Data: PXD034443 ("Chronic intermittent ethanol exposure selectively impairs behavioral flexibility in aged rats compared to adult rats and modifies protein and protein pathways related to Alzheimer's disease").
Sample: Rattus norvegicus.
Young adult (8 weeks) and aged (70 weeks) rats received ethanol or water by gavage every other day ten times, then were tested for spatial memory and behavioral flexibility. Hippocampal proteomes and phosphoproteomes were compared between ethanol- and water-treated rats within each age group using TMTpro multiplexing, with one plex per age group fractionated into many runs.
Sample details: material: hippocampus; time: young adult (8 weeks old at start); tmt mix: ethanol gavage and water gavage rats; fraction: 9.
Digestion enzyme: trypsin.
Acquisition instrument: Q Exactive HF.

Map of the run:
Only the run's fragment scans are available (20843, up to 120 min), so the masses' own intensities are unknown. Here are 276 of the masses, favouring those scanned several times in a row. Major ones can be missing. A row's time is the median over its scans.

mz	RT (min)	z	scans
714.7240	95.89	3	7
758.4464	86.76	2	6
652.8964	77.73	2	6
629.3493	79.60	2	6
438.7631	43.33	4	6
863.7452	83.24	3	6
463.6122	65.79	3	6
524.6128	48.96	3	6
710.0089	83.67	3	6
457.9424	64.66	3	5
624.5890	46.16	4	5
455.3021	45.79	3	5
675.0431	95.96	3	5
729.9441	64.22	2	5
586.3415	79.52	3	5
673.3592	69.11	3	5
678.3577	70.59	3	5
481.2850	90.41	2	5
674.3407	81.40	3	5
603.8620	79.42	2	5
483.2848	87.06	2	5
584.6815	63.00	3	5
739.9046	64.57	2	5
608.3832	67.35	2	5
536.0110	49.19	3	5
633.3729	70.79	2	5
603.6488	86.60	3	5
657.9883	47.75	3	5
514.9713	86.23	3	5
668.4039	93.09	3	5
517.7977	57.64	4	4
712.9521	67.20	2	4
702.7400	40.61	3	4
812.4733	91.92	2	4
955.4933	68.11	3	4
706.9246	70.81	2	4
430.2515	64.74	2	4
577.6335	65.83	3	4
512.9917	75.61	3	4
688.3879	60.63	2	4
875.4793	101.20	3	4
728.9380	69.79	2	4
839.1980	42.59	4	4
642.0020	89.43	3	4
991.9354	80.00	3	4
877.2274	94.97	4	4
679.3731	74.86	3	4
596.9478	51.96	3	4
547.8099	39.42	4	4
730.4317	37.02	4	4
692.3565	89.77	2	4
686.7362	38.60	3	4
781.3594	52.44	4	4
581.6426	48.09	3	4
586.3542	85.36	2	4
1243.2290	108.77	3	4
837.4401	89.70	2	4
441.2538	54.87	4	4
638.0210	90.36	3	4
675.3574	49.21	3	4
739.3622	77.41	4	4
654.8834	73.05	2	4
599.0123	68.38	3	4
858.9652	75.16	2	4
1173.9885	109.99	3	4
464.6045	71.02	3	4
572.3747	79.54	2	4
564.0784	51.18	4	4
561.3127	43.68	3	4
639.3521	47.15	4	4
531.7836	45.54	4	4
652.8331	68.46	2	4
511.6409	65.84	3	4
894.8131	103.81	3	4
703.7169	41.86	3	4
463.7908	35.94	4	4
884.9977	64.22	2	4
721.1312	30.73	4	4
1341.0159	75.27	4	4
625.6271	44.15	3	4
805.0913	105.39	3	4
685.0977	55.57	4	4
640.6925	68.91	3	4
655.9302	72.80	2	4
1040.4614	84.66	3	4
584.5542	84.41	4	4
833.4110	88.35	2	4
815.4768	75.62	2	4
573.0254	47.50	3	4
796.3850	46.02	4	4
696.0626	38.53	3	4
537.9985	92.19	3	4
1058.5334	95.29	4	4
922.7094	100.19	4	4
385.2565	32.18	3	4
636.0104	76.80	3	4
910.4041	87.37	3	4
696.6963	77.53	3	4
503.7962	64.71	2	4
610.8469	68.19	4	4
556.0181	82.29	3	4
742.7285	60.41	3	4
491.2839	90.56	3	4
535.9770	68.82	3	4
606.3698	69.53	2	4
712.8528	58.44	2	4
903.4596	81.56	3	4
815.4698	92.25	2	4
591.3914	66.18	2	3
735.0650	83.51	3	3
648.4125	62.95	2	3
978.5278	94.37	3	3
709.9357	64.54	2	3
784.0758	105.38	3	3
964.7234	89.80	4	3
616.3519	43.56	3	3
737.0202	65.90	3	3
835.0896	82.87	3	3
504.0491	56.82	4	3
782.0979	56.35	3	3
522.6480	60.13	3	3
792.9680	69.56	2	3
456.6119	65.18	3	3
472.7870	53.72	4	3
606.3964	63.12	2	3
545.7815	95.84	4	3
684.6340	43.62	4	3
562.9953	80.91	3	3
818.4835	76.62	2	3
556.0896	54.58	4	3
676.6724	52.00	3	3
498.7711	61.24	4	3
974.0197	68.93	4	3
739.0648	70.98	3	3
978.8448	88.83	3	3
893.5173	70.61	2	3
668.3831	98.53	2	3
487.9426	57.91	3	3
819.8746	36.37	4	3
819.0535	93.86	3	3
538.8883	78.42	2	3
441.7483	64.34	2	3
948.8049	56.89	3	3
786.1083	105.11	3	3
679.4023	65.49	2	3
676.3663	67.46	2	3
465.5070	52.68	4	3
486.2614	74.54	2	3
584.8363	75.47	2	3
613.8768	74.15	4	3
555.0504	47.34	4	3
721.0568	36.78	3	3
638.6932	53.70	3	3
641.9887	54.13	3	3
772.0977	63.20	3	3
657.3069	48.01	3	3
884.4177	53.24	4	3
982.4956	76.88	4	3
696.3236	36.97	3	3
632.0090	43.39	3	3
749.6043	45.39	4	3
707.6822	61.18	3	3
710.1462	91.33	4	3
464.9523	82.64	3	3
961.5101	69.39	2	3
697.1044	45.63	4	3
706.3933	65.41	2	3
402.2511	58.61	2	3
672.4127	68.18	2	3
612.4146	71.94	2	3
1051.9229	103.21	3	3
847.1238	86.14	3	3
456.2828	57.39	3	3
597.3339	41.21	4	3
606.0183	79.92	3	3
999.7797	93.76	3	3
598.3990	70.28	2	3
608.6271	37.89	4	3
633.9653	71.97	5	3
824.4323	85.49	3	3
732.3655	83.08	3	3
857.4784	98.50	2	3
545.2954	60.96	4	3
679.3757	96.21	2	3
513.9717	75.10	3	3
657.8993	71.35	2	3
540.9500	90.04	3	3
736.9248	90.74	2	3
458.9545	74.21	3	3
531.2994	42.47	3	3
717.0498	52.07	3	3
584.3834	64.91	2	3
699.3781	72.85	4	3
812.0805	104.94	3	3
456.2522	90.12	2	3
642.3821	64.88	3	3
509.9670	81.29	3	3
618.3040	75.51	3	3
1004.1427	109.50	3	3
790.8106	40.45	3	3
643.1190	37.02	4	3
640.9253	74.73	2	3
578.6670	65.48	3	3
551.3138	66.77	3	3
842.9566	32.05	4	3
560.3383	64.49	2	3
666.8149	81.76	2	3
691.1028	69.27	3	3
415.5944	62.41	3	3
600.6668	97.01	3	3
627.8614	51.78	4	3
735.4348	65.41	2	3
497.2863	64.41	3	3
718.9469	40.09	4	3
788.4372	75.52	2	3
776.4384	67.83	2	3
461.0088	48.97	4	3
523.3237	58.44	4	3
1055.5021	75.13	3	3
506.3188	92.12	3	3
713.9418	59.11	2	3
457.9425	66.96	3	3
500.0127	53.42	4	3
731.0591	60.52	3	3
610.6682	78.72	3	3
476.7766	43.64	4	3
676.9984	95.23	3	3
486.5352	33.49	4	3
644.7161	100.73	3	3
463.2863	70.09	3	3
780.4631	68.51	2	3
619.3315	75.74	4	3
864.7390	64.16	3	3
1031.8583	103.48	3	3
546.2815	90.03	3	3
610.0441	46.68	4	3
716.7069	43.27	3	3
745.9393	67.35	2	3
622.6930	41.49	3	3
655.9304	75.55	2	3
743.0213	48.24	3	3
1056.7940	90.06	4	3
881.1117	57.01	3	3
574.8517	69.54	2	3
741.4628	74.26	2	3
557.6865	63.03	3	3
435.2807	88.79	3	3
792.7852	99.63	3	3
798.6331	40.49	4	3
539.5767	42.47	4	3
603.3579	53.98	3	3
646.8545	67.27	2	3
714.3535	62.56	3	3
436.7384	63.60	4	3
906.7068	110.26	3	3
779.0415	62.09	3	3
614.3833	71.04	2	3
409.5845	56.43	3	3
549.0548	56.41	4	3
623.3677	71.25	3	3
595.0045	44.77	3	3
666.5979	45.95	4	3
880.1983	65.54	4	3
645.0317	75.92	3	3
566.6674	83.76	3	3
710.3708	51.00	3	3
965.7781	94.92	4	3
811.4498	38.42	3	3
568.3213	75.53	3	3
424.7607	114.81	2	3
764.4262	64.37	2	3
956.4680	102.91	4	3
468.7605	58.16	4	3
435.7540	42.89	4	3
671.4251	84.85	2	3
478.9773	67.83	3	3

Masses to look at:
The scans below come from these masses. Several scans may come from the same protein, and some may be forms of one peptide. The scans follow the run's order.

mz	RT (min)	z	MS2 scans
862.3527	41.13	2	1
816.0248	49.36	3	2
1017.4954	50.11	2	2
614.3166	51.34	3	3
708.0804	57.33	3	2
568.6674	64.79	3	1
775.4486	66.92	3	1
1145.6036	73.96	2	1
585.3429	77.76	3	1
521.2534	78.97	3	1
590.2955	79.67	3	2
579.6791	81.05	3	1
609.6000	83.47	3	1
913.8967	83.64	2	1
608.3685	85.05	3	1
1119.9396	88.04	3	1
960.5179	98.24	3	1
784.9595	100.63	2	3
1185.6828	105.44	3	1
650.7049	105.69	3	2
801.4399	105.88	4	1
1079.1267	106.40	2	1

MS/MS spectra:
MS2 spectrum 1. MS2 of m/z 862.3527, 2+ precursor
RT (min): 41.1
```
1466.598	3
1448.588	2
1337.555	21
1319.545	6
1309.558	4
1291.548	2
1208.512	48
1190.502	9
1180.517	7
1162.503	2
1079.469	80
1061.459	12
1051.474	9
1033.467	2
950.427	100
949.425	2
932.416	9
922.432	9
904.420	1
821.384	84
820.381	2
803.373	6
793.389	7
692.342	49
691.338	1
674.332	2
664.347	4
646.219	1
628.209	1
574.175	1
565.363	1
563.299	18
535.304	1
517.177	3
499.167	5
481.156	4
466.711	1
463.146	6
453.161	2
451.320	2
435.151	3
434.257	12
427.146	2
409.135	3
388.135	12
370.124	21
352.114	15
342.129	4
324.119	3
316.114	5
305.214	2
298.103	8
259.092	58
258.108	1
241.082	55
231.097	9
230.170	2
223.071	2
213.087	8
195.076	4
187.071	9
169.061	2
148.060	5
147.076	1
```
Ranking: unidentified

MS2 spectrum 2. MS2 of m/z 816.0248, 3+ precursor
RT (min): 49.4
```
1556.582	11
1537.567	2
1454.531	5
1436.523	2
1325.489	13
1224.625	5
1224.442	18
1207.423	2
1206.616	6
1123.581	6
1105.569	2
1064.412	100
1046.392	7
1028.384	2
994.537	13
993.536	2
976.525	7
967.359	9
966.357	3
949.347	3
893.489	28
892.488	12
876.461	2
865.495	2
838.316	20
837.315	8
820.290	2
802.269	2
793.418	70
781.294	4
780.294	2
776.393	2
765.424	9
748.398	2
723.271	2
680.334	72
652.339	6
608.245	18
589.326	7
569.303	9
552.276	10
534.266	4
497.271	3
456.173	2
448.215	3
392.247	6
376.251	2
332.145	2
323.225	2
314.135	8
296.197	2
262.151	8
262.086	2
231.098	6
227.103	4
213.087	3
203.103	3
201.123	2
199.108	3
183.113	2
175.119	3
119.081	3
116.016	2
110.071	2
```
Ranking:
1. [TMTpro]-SC[Carbamidomethyl]QLVTETC[Carbamidomethyl]PEGGDC[Carbamidomethyl]GESR	99%
Assigned peaks:
y(1) 175.119
internal VT-H2O 183.113
internal PE-CO 199.108
internal VT 201.123
internal TE-CO 203.103
internal TE-H2O 213.087
internal PE 227.103
internal TE 231.098
internal TC[Carbamidomethyl] 262.086
y(2) 262.151
internal TET-H2O 314.135
internal TET 332.145
b(1) 392.247
y(4) 448.215
internal PEGGD 456.173
b(2)-H2O 534.266
b(2) 552.276
y(5) 608.245
a(3) 652.339
b(3) 680.334
y(6) 723.271
a(4) 765.424
b(4)-NH3 776.393
y(7) 780.294
b(4) 793.418
y(8)-NH3 820.290
y(8) 837.315
b(5) 892.488
y(9) 966.357
b(6) 993.536
y(10)-NH3 1046.392

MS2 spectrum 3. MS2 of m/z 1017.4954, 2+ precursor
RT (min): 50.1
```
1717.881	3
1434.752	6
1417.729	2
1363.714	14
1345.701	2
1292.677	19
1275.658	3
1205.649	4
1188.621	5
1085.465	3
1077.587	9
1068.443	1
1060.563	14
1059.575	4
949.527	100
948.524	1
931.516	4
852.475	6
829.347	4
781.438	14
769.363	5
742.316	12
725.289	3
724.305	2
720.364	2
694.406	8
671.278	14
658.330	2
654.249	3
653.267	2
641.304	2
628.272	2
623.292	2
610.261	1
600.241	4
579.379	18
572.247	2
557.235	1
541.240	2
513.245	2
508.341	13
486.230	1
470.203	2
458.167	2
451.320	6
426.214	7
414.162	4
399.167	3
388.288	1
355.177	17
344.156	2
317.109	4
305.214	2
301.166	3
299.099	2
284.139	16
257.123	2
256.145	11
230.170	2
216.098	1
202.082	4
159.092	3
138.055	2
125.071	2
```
Ranking:
1. NSDPWAASQQPASDAGK[TMTpro]	99%
Assigned peaks:
Imm-W 159.092
b(2) 202.082
internal SQ 216.098
internal PW-CO 256.145
internal QQ 257.123
internal PW 284.139
b(3)-H2O 299.099
tag ion 305.214
b(3) 317.109
internal SQQ 344.156
internal PWA 355.177
internal DPW 399.167
b(4) 414.162
internal PWAA 426.214
y(1) 451.320
internal DPWA 470.203
y(2) 508.341
internal PWAAS 513.245
a(5) 572.247
y(3) 579.379
b(5) 600.241
internal PWAASQ 641.304
b(6)-H2O 653.267
b(6)-NH3 654.249
b(6) 671.278
y(4) 694.406
b(7)-H2O 724.305
b(7)-NH3 725.289
b(7) 742.316
y(5) 781.438
b(8) 829.347
y(6) 852.475
y(7)-H2O 931.516
y(7) 949.527
y(8)-H2O 1059.575
y(8)-NH3 1060.563
b(10)-NH3 1068.443
y(8) 1077.587
b(10) 1085.465
y(9)-NH3 1188.621
y(9) 1205.649
y(10)-NH3 1275.658
y(10) 1292.677
y(11)-H2O 1345.701
y(11) 1363.714
y(12)-NH3 1417.729
y(12) 1434.752
y(14) 1717.881

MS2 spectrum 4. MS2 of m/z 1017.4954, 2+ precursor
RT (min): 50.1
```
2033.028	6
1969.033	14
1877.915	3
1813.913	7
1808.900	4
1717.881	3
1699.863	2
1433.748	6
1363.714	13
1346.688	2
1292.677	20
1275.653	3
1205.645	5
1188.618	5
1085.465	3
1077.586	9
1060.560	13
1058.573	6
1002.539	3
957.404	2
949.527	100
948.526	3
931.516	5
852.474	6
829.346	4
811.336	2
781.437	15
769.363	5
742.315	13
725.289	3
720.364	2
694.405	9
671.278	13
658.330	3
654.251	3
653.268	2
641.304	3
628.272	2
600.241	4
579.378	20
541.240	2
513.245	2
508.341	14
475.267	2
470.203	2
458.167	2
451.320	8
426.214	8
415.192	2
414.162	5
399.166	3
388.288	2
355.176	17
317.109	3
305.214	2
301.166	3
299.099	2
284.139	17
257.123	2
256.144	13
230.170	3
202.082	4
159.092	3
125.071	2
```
Same precursor as scan 3 and at about the same time. Recurring here: that scan's y(5), y(6), y(7), y(8), y(9), y(10), y(11) and y(14).
Ranking:
1. NSDPWAASQQPASDAGK[TMTpro]	99%
Assigned peaks:
Imm-W 159.092
b(2) 202.082
internal PW-CO 256.144
internal QQ 257.123
internal PW 284.139
b(3)-H2O 299.099
tag ion 305.214
b(3) 317.109
internal PWA 355.176
internal DPW 399.166
b(4) 414.162
internal ASQQ 415.192
internal PWAA 426.214
y(1) 451.320
internal DPWA 470.203
y(2) 508.341
internal PWAAS 513.245
y(3) 579.378
b(5) 600.241
internal PWAASQ 641.304
b(6)-H2O 653.268
b(6)-NH3 654.251
b(6) 671.278
y(4) 694.405
b(7)-NH3 725.289
b(7) 742.315
y(5) 781.437
b(8)-H2O 811.336
b(8) 829.346
y(6) 852.474
y(7)-H2O 931.516
y(7) 949.527
b(9) 957.404
y(8)-NH3 1060.560
y(8) 1077.586
b(10) 1085.465
y(9)-NH3 1188.618
y(9) 1205.645
y(10)-NH3 1275.653
y(10) 1292.677
y(11)-NH3 1346.688
y(11) 1363.714
y(14)-H2O 1699.863
y(14) 1717.881

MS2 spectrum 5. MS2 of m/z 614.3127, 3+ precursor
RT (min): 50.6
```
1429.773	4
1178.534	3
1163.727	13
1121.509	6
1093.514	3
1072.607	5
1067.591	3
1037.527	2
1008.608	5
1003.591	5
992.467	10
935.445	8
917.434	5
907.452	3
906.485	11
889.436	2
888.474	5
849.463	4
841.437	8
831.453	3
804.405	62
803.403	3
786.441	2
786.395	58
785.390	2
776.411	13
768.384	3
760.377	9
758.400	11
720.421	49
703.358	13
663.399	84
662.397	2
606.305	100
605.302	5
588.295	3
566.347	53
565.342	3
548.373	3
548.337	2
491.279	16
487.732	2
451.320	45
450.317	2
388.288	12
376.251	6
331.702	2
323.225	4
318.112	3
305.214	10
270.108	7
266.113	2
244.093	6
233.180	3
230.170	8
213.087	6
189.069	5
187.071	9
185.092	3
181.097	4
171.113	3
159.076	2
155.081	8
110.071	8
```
Ranking:
1. [TMTpro]-ADDPTMGEGPDK[TMTpro]	99%
Assigned peaks:
internal GP 155.081
internal GE-CO 159.076
internal DP-CO 185.092
internal GE 187.071
internal MG 189.069
internal DP 213.087
internal GEG 244.093
internal GPD 270.108
tag ion 305.214
internal MGE 318.112
b(1) 376.251
y(1) 451.320
b(2) 491.279
y(2)-H2O 548.337
y(2) 566.347
b(3)-H2O 588.295
b(3) 606.305
y(3) 663.399
b(4) 703.358
y(4) 720.421
a(5) 776.411
b(5)-H2O 786.395
b(5) 804.405
y(5)-H2O 831.453
y(5) 849.463
y(6)-H2O 888.474
y(6) 906.485
a(6) 907.452
b(6)-H2O 917.434
b(6) 935.445
b(7) 992.467
y(7) 1037.527
a(8) 1093.514
b(8) 1121.509
b(9) 1178.534

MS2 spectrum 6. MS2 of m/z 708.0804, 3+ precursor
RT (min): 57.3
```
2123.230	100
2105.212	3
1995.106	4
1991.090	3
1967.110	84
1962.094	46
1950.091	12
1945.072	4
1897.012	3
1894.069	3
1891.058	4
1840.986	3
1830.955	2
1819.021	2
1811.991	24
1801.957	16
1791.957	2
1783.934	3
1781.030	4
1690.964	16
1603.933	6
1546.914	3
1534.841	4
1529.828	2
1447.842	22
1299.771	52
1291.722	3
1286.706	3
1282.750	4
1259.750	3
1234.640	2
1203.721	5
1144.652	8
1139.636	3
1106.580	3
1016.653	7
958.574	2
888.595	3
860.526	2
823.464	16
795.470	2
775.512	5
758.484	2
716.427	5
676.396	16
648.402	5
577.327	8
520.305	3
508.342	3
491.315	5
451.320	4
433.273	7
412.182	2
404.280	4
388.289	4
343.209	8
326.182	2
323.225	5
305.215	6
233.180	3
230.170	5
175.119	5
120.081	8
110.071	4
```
Ranking:
1. [TMTpro]-QSGVFPGEQIK[TMTpro]PAR	99%
Assigned peaks:
Imm-F 120.081
y(1) 175.119
tag ion 305.215
y(3)-NH3 326.182
y(3) 343.209
internal PGEQ 412.182
b(1) 433.273
b(2) 520.305
b(3) 577.327
a(4) 648.402
b(4) 676.396
y(4)-NH3 758.484
y(4) 775.512
a(5) 795.470
b(5) 823.464
y(5) 888.595
y(6) 1016.653
b(8) 1106.580
b(9) 1234.640
y(9)-NH3 1282.750
y(9) 1299.771

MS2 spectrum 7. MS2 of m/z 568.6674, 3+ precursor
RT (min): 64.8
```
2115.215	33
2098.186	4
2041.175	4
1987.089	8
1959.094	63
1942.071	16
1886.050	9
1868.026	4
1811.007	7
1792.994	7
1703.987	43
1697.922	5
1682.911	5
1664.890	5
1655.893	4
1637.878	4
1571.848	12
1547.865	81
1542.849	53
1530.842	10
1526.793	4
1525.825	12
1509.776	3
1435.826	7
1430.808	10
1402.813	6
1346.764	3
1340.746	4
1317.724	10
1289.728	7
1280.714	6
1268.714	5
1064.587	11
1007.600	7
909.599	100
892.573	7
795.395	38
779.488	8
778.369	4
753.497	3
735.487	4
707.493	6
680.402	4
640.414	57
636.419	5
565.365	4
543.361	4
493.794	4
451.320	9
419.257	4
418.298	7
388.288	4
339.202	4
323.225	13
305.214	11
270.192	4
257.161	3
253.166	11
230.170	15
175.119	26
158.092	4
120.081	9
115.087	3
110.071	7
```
Ranking:
1. [TMTpro]-NNFDLRPGVIVR	99%
Assigned peaks:
Imm-F 120.081
y(1)-NH3 158.092
y(1) 175.119
y(2)-NH3 257.161
tag ion 305.214
b(1) 419.257
y(5) 543.361
y(6) 640.414
b(4)-NH3 778.369
y(7)-NH3 779.488
b(4) 795.395
y(8)-NH3 892.573
y(8) 909.599
y(9)-NH3 1007.600
b(6) 1064.587
y(11)-NH3 1268.714
a(9) 1289.728
b(9) 1317.724
a(10) 1402.813
b(10) 1430.808
precursor 1703.987

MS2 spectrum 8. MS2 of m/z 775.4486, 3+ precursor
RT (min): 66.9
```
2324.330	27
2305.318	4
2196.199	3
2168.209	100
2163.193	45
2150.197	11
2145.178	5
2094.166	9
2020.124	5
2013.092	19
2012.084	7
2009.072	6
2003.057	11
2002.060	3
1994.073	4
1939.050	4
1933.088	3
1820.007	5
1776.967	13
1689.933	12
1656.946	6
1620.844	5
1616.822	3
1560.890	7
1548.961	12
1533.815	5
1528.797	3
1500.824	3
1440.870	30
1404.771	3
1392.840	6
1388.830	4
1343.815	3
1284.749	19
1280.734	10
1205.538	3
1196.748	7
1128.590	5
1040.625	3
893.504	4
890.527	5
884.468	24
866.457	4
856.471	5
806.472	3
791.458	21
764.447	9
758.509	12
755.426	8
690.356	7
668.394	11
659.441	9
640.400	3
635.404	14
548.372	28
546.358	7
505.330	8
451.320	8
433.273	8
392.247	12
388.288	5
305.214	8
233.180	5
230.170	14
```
Ranking:
1. [TMTpro]-SLYSEPFK[TMTpro]ESPK[TMTpro]	99%
Assigned peaks:
tag ion 305.214
b(1) 392.247
y(1) 451.320
b(2) 505.330
y(2) 548.372
y(3) 635.404
a(3) 640.400
b(3) 668.394
b(4) 755.426
y(4) 764.447
internal EPFK[TMTpro] 806.472
a(5) 856.471
b(5)-H2O 866.457
b(5) 884.468
internal PFK[TMTpro]ES 893.504
b(7) 1128.590
y(5) 1196.748
y(6) 1343.815
y(7) 1440.870
b(8) 1560.890
y(9) 1656.946
b(9) 1689.933
b(10) 1776.967
y(10) 1820.007
y(11) 1933.088
precursor 2324.330
Probable co-eluting peptide: [TMTpro]-QLIVPNEK[TMTpro], 2+, precursor 774.98. Ions: b(2) 546.358, b(3) 659.441, b(4) 758.509, y(4) 791.458, y(5) 890.527

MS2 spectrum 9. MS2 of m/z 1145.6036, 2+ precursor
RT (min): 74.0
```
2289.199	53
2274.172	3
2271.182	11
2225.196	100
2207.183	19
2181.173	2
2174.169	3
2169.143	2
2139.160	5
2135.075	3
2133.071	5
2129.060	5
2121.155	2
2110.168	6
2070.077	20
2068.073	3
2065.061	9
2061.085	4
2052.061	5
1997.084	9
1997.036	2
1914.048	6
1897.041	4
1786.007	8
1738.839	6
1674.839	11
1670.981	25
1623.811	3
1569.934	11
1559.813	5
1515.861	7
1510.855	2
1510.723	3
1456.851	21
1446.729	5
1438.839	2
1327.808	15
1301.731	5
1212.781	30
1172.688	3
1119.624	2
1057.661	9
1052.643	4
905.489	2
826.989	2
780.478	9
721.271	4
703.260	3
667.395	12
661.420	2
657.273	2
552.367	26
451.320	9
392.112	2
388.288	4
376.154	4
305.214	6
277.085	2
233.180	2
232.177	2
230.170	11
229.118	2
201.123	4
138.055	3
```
Ranking:
1. DIM[Oxidation]EDTIEDK[TMTpro]LDTK[TMTpro]	99%
Assigned peaks:
a(2) 201.123
b(2) 229.118
tag ion 305.214
b(3) 376.154
internal M[Oxidation]ED 392.112
y(1) 451.320
y(2) 552.367
b(6)-CH4SO 657.273
internal DK[TMTpro]L 661.420
y(3) 667.395
b(6)-H2O 703.260
b(6) 721.271
y(4) 780.478
y(9)-H2O++ 826.989
y(5) 1212.781
y(6) 1327.808
y(7)-H2O 1438.839
b(10)-CH4SO 1446.729
y(7) 1456.851
b(10) 1510.723
b(11)-CH4SO 1559.813
y(8) 1569.934
b(11) 1623.811
y(9) 1670.981
b(12)-CH4SO 1674.839
b(12) 1738.839
y(10) 1786.007
y(11)-H2O 1897.041

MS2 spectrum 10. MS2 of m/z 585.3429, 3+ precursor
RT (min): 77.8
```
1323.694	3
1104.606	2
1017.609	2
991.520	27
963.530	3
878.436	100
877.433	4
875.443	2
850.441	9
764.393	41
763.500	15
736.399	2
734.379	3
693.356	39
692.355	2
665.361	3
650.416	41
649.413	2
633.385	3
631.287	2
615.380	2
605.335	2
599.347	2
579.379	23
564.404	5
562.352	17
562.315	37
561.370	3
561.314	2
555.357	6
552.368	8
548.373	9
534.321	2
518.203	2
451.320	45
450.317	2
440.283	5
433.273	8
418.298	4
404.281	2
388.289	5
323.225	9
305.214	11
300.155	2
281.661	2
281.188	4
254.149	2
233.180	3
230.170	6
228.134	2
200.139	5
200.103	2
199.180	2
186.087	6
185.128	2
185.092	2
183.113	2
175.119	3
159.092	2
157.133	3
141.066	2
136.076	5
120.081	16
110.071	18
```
Ranking:
1. [TMTpro]-QEMANILAQK[TMTpro]	99%
Assigned peaks:
internal LA-CO 157.133
internal LA 185.128
internal AN 186.087
internal AQ 200.103
internal NI-CO 200.139
internal NI 228.134
tag ion 305.214
b(1) 433.273
y(1) 451.320
a(2) 534.321
y(2)-H2O 561.370
b(2) 562.315
y(2)-NH3 562.352
y(2) 579.379
y(3)-NH3 633.385
y(3) 650.416
a(3) 665.361
b(3) 693.356
a(4) 736.399
y(4) 763.500
b(4) 764.393
a(5) 850.441
b(5) 878.436
a(6) 963.530
b(6) 991.520
b(7) 1104.606

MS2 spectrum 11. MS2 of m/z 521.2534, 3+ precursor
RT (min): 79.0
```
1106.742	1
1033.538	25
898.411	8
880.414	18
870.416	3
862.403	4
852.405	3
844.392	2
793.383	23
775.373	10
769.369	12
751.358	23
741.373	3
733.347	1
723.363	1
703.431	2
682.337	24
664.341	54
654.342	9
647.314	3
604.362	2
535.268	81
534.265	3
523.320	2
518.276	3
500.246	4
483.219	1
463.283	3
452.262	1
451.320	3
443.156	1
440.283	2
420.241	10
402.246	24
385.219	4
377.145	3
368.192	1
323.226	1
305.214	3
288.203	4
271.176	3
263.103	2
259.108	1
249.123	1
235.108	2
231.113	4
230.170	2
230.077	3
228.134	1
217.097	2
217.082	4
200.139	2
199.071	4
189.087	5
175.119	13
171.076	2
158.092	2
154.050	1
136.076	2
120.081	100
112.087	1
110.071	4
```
Ranking:
1. [TMTpro]-DDFSEFDNLR	99%
Assigned peaks:
Imm-R-NH3 112.087
Imm-F 120.081
y(1)-NH3 158.092
y(1) 175.119
internal SE-CO 189.087
internal SE-H2O 199.071
internal NL-CO 200.139
internal SE 217.082
internal FS-H2O 217.097
internal NL 228.134
internal DN 230.077
internal FS 235.108
internal DF 263.103
y(2)-NH3 271.176
y(2) 288.203
tag ion 305.214
internal FDN 377.145
y(3)-NH3 385.219
y(3) 402.246
b(1) 420.241
y(4)-NH3 500.246
b(2) 535.268
y(5)-NH3 647.314
a(3) 654.342
y(5) 664.341
b(3) 682.337
a(4) 741.373
b(4)-H2O 751.358
b(4) 769.369
y(6)-H2O 775.373
y(6) 793.383
y(7)-H2O 862.403
a(5) 870.416
y(7) 880.414
b(5) 898.411

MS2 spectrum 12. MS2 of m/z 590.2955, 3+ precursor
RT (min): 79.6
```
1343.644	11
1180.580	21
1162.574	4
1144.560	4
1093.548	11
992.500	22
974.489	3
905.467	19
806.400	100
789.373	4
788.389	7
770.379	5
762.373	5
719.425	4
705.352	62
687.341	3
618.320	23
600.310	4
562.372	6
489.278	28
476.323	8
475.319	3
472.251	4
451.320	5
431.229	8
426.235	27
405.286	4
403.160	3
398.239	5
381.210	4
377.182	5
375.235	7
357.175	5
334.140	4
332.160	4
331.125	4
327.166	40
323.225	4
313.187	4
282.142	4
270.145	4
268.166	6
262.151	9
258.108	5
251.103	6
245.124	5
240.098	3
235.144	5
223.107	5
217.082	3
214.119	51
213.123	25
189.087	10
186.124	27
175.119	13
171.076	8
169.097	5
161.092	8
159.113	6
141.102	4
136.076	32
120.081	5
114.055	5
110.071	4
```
Ranking:
1. [Acetyl]-AVNVYSTSVTSENLSR	99%
Assigned peaks:
b(1) 114.055
Imm-Y 136.076
internal ST-CO 161.092
internal ST-H2O 171.076
y(1) 175.119
internal VN-CO 186.124
internal ST 189.087
b(2) 213.123
internal VN 214.119
internal SE 217.082
internal YS-CO 223.107
y(2)-NH3 245.124
internal YS 251.103
y(2) 262.151
internal VNV 313.187
b(3) 327.166
internal SEN 331.125
internal ENL 357.175
y(3) 375.235
internal NVY 377.182
a(4) 398.239
b(4) 426.235
y(4)-NH3 472.251
y(4) 489.278
y(5)-H2O 600.310
y(5) 618.320
y(6)-H2O 687.341
y(6) 705.352
y(7)-H2O 788.389
y(7)-NH3 789.373
y(7) 806.400
y(8) 905.467
y(9)-H2O 974.489
y(9) 992.500
y(10) 1093.548
y(11)-H2O 1162.574
y(11) 1180.580
y(12) 1343.644

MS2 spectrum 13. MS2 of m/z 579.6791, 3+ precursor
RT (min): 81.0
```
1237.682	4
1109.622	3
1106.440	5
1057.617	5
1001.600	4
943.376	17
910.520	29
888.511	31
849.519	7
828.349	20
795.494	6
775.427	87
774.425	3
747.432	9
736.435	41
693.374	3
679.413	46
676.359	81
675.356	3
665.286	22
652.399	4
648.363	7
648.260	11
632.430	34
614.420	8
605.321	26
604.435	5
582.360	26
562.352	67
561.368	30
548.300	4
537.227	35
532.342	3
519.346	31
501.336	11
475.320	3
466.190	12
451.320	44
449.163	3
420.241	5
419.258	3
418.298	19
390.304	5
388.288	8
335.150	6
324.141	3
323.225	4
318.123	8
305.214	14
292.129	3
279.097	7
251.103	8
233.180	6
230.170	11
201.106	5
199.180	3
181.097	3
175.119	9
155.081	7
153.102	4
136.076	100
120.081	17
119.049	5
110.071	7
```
Ranking:
1. [TMTpro]-DQGAVLLGPMK[TMTpro]	99%
Assigned peaks:
tag ion 305.214
b(1) 420.241
y(1) 451.320
b(2) 548.300
y(2) 582.360
b(3) 605.321
a(4) 648.363
b(4) 676.359
y(3) 679.413
y(4) 736.435
a(5) 747.432
b(5) 775.427
y(5) 849.519
b(6) 888.511
b(7) 1001.600
Probable co-eluting peptide: [TMTpro]-ITLYDYQAMC[Carbamidomethyl]R, 3+, precursor 579.96. Ions: y(1) 175.119, y(2) 335.150, y(3) 466.190, b(2) 519.346, y(4) 537.227, b(3) 632.430, y(5) 665.286, b(4) 795.494, y(6) 828.349, b(5) 910.520, y(7) 943.376, y(8) 1106.440

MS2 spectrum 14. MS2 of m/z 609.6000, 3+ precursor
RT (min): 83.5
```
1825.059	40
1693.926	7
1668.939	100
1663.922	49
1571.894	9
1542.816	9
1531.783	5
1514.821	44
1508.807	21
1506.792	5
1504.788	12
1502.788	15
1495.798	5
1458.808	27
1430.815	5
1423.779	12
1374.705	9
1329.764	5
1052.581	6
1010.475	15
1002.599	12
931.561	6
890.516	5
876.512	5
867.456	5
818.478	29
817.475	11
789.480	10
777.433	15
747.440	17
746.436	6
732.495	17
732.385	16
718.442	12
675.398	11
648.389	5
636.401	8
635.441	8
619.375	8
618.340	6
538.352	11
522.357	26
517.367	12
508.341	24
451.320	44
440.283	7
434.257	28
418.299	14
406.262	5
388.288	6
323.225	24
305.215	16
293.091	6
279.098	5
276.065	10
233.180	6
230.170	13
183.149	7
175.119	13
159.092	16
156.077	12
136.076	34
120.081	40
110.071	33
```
Ranking:
1. [TMTpro]-EPSNYDFVYDC[Carbamidomethyl]N	90%
Assigned peaks:
Imm-F 120.081
Imm-Y 136.076
y(2)-NH3 276.065
y(2) 293.091
tag ion 305.215
a(1) 406.262
b(1) 434.257
b(3) 618.340
b(4) 732.385
b(6) 1010.475
Probable co-eluting peptide: [TMTpro]-FK[TMTpro]VDSSGEIVELAK[TMTpro], 4+, precursor 609.36. Ions: y(1) 451.320, y(2) 522.357, y(3) 635.441, b(7) 1329.764, b(8) 1458.808, b(9) 1571.894

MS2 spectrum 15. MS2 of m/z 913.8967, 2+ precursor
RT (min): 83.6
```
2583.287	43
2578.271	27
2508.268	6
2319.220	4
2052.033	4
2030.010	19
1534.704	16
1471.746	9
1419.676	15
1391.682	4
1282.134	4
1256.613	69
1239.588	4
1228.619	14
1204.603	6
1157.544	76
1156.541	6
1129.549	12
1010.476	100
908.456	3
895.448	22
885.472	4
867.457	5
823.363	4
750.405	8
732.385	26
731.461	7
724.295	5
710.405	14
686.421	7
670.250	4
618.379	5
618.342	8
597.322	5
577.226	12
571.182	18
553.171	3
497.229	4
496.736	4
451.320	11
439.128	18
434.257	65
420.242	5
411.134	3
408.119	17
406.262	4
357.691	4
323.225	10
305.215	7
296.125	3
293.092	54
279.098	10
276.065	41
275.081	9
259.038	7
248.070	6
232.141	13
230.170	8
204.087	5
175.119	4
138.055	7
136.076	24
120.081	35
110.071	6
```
Same neutral mass as scan 14, in a different charge state and at about the same time. Shared peaks include that scan's b(1), b(3), b(4), b(6) and y(2).
Ranking:
1. [TMTpro]-EPSNYDFVYDC[Carbamidomethyl]N	99%
Assigned peaks:
Imm-F 120.081
Imm-Y 136.076
y(2)-H2O 275.081
y(2)-NH3 276.065
internal YD 279.098
y(2) 293.092
tag ion 305.215
a(1) 406.262
y(3) 408.119
b(1) 434.257
internal YDC[Carbamidomethyl] 439.128
y(4)-H2O 553.171
y(4) 571.182
internal PSNYD 577.226
b(3) 618.342
y(5) 670.250
internal PSNYDF 724.295
b(4) 732.385
a(5) 867.457
b(5) 895.448
b(6) 1010.476
a(7) 1129.549
b(7) 1157.544
a(8) 1228.619
b(8)-NH3 1239.588
b(8) 1256.613
a(9) 1391.682
b(9) 1419.676
b(10) 1534.704

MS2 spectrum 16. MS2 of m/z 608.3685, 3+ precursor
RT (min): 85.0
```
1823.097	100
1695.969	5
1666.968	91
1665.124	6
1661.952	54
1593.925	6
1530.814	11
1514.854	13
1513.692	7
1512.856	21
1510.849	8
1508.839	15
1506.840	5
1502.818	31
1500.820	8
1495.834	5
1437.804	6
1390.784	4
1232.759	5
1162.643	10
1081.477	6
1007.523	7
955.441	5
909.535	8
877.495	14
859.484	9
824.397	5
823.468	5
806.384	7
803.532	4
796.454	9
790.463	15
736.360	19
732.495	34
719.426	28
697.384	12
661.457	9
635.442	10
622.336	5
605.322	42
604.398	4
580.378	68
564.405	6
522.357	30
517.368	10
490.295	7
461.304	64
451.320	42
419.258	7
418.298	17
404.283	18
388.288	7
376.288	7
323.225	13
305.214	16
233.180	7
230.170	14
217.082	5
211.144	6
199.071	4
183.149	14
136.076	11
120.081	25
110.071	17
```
Ranking:
1. [TMTpro]-AQSPLLPEPLK[TMTpro] and a sodium ion in place of a proton (+21.982 Da), position not fixed by the fragments	40%
Assigned peaks:
tag ion 305.214
y(1) 451.320
y(2) 564.405
y(3) 661.457
y(5) 909.535
b(8) 1162.643
y(8) 1232.759
precursor 1823.097

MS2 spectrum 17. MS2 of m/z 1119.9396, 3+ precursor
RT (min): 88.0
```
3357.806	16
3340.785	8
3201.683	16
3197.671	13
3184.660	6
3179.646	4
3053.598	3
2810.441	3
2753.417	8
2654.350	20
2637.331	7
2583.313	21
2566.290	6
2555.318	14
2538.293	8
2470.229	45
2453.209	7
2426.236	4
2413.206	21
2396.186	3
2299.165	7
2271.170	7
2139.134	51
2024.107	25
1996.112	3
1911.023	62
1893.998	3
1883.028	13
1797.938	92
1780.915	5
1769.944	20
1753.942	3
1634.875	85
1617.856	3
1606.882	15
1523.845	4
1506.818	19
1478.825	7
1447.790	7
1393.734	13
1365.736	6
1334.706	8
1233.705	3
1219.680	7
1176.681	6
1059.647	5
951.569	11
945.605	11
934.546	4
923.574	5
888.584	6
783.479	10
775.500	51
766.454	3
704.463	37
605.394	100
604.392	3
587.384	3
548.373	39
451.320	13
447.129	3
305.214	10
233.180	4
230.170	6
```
Ranking:
1. [TMTpro]-PPQRPAPQGC[Carbamidomethyl]LQYILDC[Carbamidomethyl]NGIAVGPK[TMTpro]	99%
Assigned peaks:
tag ion 305.214
internal DC[Carbamidomethyl]NG 447.129
y(1) 451.320
y(2) 548.373
y(3)-H2O 587.384
y(3) 605.394
y(4) 704.463
b(4)-NH3 766.454
y(5) 775.500
b(4) 783.479
y(6) 888.584
a(6) 923.574
b(6)-NH3 934.546
y(7) 945.605
b(6) 951.569
y(8) 1059.647
b(8) 1176.681
y(9) 1219.680
b(9) 1233.705
y(10) 1334.706
a(10) 1365.736
b(10) 1393.734
y(11) 1447.790
a(11) 1478.825
b(11) 1506.818
a(12) 1606.882
b(12)-NH3 1617.856
b(12) 1634.875
a(13) 1769.944
b(13)-NH3 1780.915
b(13) 1797.938
a(14) 1883.028
b(14)-NH3 1893.998
b(14) 1911.023
a(15) 1996.112
b(15) 2024.107
b(16) 2139.134
a(17) 2271.170
b(17) 2299.165
b(18)-NH3 2396.186
b(18) 2413.206
b(19)-NH3 2453.209
b(19) 2470.229
a(20) 2555.318
b(20)-NH3 2566.290
b(20) 2583.313
b(21)-NH3 2637.331
b(21) 2654.350
b(22) 2753.417
b(23) 2810.441
precursor 3357.806

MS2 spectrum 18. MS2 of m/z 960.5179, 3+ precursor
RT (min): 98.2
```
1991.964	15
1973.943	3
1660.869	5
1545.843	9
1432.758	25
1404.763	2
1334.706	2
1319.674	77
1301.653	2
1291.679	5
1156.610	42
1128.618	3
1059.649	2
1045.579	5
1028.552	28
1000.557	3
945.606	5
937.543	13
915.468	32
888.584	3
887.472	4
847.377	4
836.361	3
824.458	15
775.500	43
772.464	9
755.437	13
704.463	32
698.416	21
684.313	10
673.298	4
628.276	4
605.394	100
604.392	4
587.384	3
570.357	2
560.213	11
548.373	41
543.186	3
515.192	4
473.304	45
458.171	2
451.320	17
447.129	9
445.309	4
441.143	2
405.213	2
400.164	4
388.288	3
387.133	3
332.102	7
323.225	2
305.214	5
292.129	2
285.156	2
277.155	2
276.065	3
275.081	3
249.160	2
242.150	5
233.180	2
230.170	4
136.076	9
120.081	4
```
Relative to scan 17, this peptide measures about 478.27 Da lighter. Recurring here: that scan's y(2), y(3), y(4), y(5), y(6), y(7), y(8) and y(10). Moved by the same mass: that scan's b(6) to 473.304 (b(2) here), b(8) to 698.416 (b(4) here), b(9) to 755.437 (b(5) here), b(10) to 915.468 (b(6) here), b(11) to 1028.552 (b(7) here).
Ranking:
1. [TMTpro]-PAPQGC[Carbamidomethyl]LQYILDC[Carbamidomethyl]NGIAVGPK[TMTpro]	99%
Assigned peaks:
Imm-Y 136.076
internal LQ 242.150
internal YI-CO 249.160
internal C[Carbamidomethyl]N 275.081
internal DC[Carbamidomethyl] 276.065
internal YI 277.155
internal NGI 285.156
internal QY 292.129
tag ion 305.214
internal C[Carbamidomethyl]NG 332.102
internal LQY 405.213
a(2) 445.309
internal DC[Carbamidomethyl]NG 447.129
y(1) 451.320
b(2) 473.304
y(2) 548.373
b(3) 570.357
y(3)-H2O 587.384
y(3) 605.394
internal PQGC[Carbamidomethyl]LQ 684.313
b(4) 698.416
y(4) 704.463
b(5) 755.437
y(5) 775.500
a(6) 887.472
y(6) 888.584
b(6) 915.468
y(7) 945.606
a(7) 1000.557
b(7) 1028.552
y(8) 1059.649
a(8) 1128.618
b(8) 1156.610
a(9) 1291.679
b(9)-H2O 1301.653
b(9) 1319.674
y(10) 1334.706
a(10) 1404.763
b(10) 1432.758
b(11) 1545.843
b(12) 1660.869
b(15)-H2O 1973.943
b(15) 1991.964

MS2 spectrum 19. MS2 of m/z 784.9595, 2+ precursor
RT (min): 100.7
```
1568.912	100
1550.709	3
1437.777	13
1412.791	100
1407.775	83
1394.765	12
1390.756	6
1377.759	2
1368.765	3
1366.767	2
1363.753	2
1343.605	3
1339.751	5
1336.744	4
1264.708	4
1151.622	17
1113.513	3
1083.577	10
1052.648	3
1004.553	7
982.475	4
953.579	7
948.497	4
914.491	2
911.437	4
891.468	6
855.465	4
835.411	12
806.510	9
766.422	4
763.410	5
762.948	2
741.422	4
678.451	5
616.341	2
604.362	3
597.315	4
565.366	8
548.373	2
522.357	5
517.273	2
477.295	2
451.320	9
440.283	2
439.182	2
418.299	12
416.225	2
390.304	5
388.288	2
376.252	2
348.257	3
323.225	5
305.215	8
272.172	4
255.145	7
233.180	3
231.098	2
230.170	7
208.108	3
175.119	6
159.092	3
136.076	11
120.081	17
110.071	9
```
Ranking:
1. [TMTpro]-LFLQFVTGSPR	99%
Assigned peaks:
Imm-F 120.081
y(1) 175.119
y(2)-NH3 255.145
y(2) 272.172
tag ion 305.215
a(1) 390.304
y(4) 416.225
b(1) 418.299
y(5) 517.273
b(2) 565.366
y(6) 616.341
b(3) 678.451
y(7) 763.410
b(4) 806.510
y(8) 891.468
b(5) 953.579
y(9) 1004.553
b(6) 1052.648
y(10) 1151.622
precursor 1568.912

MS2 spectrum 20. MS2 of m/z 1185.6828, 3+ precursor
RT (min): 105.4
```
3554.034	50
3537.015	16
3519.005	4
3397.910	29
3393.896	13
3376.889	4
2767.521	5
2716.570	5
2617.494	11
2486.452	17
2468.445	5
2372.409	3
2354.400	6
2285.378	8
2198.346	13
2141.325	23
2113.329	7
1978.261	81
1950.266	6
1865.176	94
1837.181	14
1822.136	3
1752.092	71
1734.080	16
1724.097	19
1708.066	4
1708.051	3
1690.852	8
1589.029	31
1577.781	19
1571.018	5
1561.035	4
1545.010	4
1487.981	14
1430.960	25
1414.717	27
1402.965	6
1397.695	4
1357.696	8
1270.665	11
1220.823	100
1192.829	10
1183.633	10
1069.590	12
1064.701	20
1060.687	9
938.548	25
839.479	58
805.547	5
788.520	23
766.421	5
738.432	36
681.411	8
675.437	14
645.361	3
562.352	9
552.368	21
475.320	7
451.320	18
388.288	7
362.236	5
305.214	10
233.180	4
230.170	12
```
Ranking:
1. [TMTpro]-GLSLLK[TMTpro]PLGTYILYGSSNMVTGETK[TMTpro]	99%
Assigned peaks:
tag ion 305.214
b(1) 362.236
y(1) 451.320
b(2) 475.320
y(2) 552.368
b(3) 562.352
internal PLGTYI 645.361
b(4) 675.437
y(3) 681.411
y(4) 738.432
b(5) 788.520
y(5) 839.479
y(6) 938.548
y(7) 1069.590
y(8) 1183.633
a(6) 1192.829
b(6) 1220.823
y(9) 1270.665
y(10) 1357.696
y(11)-NH3 1397.695
a(8) 1402.965
y(11) 1414.717
b(8) 1430.960
b(9) 1487.981
a(10) 1561.035
b(10)-H2O 1571.018
y(12) 1577.781
b(10) 1589.029
y(13) 1690.852
a(11) 1724.097
b(11)-H2O 1734.080
b(11) 1752.092
a(12) 1837.181
b(12) 1865.176
a(13) 1950.266
b(13) 1978.261
a(14) 2113.329
b(14) 2141.325
b(15) 2198.346
b(16) 2285.378
b(17)-H2O 2354.400
b(17) 2372.409
b(18)-H2O 2468.445
b(18) 2486.452
b(19) 2617.494
b(20) 2716.570
y(20) 2767.521

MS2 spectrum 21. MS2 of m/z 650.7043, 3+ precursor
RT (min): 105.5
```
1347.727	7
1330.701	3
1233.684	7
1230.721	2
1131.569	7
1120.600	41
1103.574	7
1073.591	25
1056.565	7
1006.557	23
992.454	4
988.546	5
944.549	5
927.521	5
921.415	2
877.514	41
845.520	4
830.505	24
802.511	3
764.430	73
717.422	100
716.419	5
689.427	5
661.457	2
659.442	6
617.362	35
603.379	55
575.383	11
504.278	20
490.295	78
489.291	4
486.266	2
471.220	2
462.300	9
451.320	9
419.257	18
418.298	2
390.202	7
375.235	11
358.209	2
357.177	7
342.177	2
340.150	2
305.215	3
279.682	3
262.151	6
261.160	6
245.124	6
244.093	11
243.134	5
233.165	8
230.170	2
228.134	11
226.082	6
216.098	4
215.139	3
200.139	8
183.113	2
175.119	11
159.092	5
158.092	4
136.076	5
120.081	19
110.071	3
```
Ranking:
1. [TMTpro]-NAININELFIEISR	99%
Assigned peaks:
Imm-F 120.081
y(1)-NH3 158.092
y(1) 175.119
internal IN-CO 200.139
internal EL-CO 215.139
internal NE-CO 216.098
internal NE-H2O 226.082
internal IN 228.134
internal LF-CO 233.165
internal EL 243.134
internal NE 244.093
y(2)-NH3 245.124
internal LF 261.160
y(2) 262.151
tag ion 305.215
internal NIN 342.177
internal INE 357.177
y(3)-NH3 358.209
y(3) 375.235
internal ELF 390.202
b(1) 419.257
a(2) 462.300
internal NINE 471.220
y(4)-H2O 486.266
b(2) 490.295
y(4) 504.278
a(3) 575.383
b(3) 603.379
y(5) 617.362
a(4) 689.427
b(4) 717.422
y(6) 764.430
a(5) 802.511
b(5) 830.505
y(7) 877.514
b(6)-NH3 927.521
b(6) 944.549
y(8)-H2O 988.546
y(8) 1006.557
b(7)-NH3 1056.565
b(7) 1073.591
y(9)-NH3 1103.574
y(9) 1120.600
y(10) 1233.684
y(11)-NH3 1330.701
y(11) 1347.727

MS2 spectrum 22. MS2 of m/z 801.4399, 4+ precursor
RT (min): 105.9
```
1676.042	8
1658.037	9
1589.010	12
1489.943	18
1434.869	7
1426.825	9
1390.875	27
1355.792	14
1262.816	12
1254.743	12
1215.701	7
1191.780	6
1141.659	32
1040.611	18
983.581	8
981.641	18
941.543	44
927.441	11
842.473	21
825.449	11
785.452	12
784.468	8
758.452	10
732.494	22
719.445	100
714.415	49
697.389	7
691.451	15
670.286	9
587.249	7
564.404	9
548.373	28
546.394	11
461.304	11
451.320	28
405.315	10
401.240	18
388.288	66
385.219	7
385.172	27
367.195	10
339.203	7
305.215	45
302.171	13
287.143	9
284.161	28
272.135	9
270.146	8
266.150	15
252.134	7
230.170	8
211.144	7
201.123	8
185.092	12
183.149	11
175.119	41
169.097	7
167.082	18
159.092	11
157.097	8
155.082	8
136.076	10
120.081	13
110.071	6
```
Ranking:
1. [Acetyl]-MLK[TMTpro]PSVTSAPTADMATLTVVQPLTLDR	90%
Assigned peaks:
y(1) 175.119
internal APT-H2O 252.134
internal PSV-H2O 266.150
internal APT 270.146
y(2)-H2O 272.135
internal PSV 284.161
b(2) 287.143
tag ion 305.215
internal QPL 339.203
internal PTAD 385.172
y(3)-H2O 385.219
internal PTADMA 587.249
a(3) 691.451
y(6)-NH3 697.389
y(6) 714.415
b(3) 719.445
y(7)-NH3 825.449
y(7) 842.473
y(8) 941.543
y(9) 1040.611
y(10) 1141.659
y(11) 1254.743
y(12) 1355.792
y(13) 1426.825

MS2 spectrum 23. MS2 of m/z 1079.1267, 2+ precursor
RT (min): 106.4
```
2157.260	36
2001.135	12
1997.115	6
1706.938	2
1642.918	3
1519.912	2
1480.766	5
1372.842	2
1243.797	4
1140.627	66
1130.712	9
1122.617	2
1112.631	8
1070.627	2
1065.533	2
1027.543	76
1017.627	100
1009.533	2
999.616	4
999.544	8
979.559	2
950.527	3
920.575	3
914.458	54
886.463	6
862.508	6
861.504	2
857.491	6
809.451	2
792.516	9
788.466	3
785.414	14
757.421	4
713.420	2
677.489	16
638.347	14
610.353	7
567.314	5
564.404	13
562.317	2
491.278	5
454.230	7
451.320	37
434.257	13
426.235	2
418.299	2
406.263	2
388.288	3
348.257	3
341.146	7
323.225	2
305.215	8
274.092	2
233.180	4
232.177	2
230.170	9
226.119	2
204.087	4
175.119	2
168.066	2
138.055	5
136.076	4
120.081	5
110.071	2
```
Ranking:
1. [TMTpro]-EGFFELIPQDLIK[TMTpro]	99%
Assigned peaks:
Imm-F 120.081
internal PQ 226.119
tag ion 305.215
internal PQD 341.146
a(1) 406.263
b(1) 434.257
y(1) 451.320
internal IPQD 454.230
b(2) 491.278
y(2) 564.404
internal PQDLI 567.314
a(3) 610.353
b(3) 638.347
y(3) 677.489
a(4) 757.421
b(4) 785.414
y(4) 792.516
y(12)++ 862.508
a(5) 886.463
b(5) 914.458
y(5) 920.575
a(6) 999.544
y(6)-H2O 999.616
b(6)-H2O 1009.533
y(6) 1017.627
b(6) 1027.543
a(7) 1112.631
b(7)-H2O 1122.617
y(7) 1130.712
b(7) 1140.627
y(8) 1243.797
y(9) 1372.842
b(10) 1480.766
y(10) 1519.912
b(12) 1706.938
precursor 2157.260

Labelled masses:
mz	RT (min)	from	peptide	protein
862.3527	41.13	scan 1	unlabelled	-
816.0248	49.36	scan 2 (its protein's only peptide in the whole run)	[TMTpro]-SC[Carbamidomethyl]QLVTETC[Carbamidomethyl]PEGGDC[Carbamidomethyl]GESR	Astn1 (rests on one peptide)
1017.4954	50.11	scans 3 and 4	NSDPWAASQQPASDAGK[TMTpro]	Epn2
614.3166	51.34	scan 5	[TMTpro]-ADDPTMGEGPDK[TMTpro]	Stxbp1
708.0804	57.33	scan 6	[TMTpro]-QSGVFPGEQIK[TMTpro]PAR	Agpat3
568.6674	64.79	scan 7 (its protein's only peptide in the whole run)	[TMTpro]-NNFDLRPGVIVR	Mat2a (rests on one peptide)
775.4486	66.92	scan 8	[TMTpro]-SLYSEPFK[TMTpro]ESPK[TMTpro]	Map6
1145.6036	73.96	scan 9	DIM[Oxidation]EDTIEDK[TMTpro]LDTK[TMTpro]	Stxbp1
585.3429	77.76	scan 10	[TMTpro]-QEMANILAQK[TMTpro]	Elmo1
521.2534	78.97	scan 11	[TMTpro]-DDFSEFDNLR	Epn2
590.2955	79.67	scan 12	[Acetyl]-AVNVYSTSVTSENLSR	Mapre3
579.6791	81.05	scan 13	[TMTpro]-DQGAVLLGPMK[TMTpro]	Map6
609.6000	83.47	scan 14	[TMTpro]-EPSNYDFVYDC[Carbamidomethyl]N	Elmo1
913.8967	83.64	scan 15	[TMTpro]-EPSNYDFVYDC[Carbamidomethyl]N	Elmo1
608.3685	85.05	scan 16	[TMTpro]-AQSPLLPEPLK[TMTpro] + a sodium ion in place of a proton (+21.982 Da) (site open) (only a guess)	Map6, if the peptide is right
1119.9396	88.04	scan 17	[TMTpro]-PPQRPAPQGC[Carbamidomethyl]LQYILDC[Carbamidomethyl]NGIAVGPK[TMTpro]	Syn2
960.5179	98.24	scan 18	[TMTpro]-PAPQGC[Carbamidomethyl]LQYILDC[Carbamidomethyl]NGIAVGPK[TMTpro]	Syn2
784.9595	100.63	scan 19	[TMTpro]-LFLQFVTGSPR	Trip12
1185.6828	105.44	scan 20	[TMTpro]-GLSLLK[TMTpro]PLGTYILYGSSNMVTGETK[TMTpro]	Vat1l
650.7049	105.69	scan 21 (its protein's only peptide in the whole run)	[TMTpro]-NAININELFIEISR	Rab22a (rests on one peptide)
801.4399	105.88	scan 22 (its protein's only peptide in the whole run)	[Acetyl]-MLK[TMTpro]PSVTSAPTADMATLTVVQPLTLDR	Lin7a (rests on one peptide)
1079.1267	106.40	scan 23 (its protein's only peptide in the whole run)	[TMTpro]-EGFFELIPQDLIK[TMTpro]	Nedd4 (rests on one peptide)

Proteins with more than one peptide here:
- Scans 3, 4 and 11: 2 peptides of Epsin-2 (Epn2, Q9Z1Z3). These scans cover residues 356-372 and 401-410 of its 583 residues.
- Scans 5 and 9: 2 peptides of Syntaxin-binding protein 1 (Stxbp1, P61765). These scans cover residues 214-225 and 484-497 of its 594 residues.
- Scans 8 and 13: 2 peptides of Microtubule-associated protein 6 (Map6, Q63560). These scans cover residues 537-548 and 690-700 of its 952 residues. Scan 16 may belong here too.
- Scans 10, 14 and 15: 2 peptides of Engulfment and cell motility 1 (Elmo1, D3ZY46). These scans cover residues 274-283 and 730-741 of its 741 residues.
- Scans 17 and 18: 2 peptides of Synapsin-2 (Syn2, A6IKY0). These scans cover residues 450-474 of its 479 residues.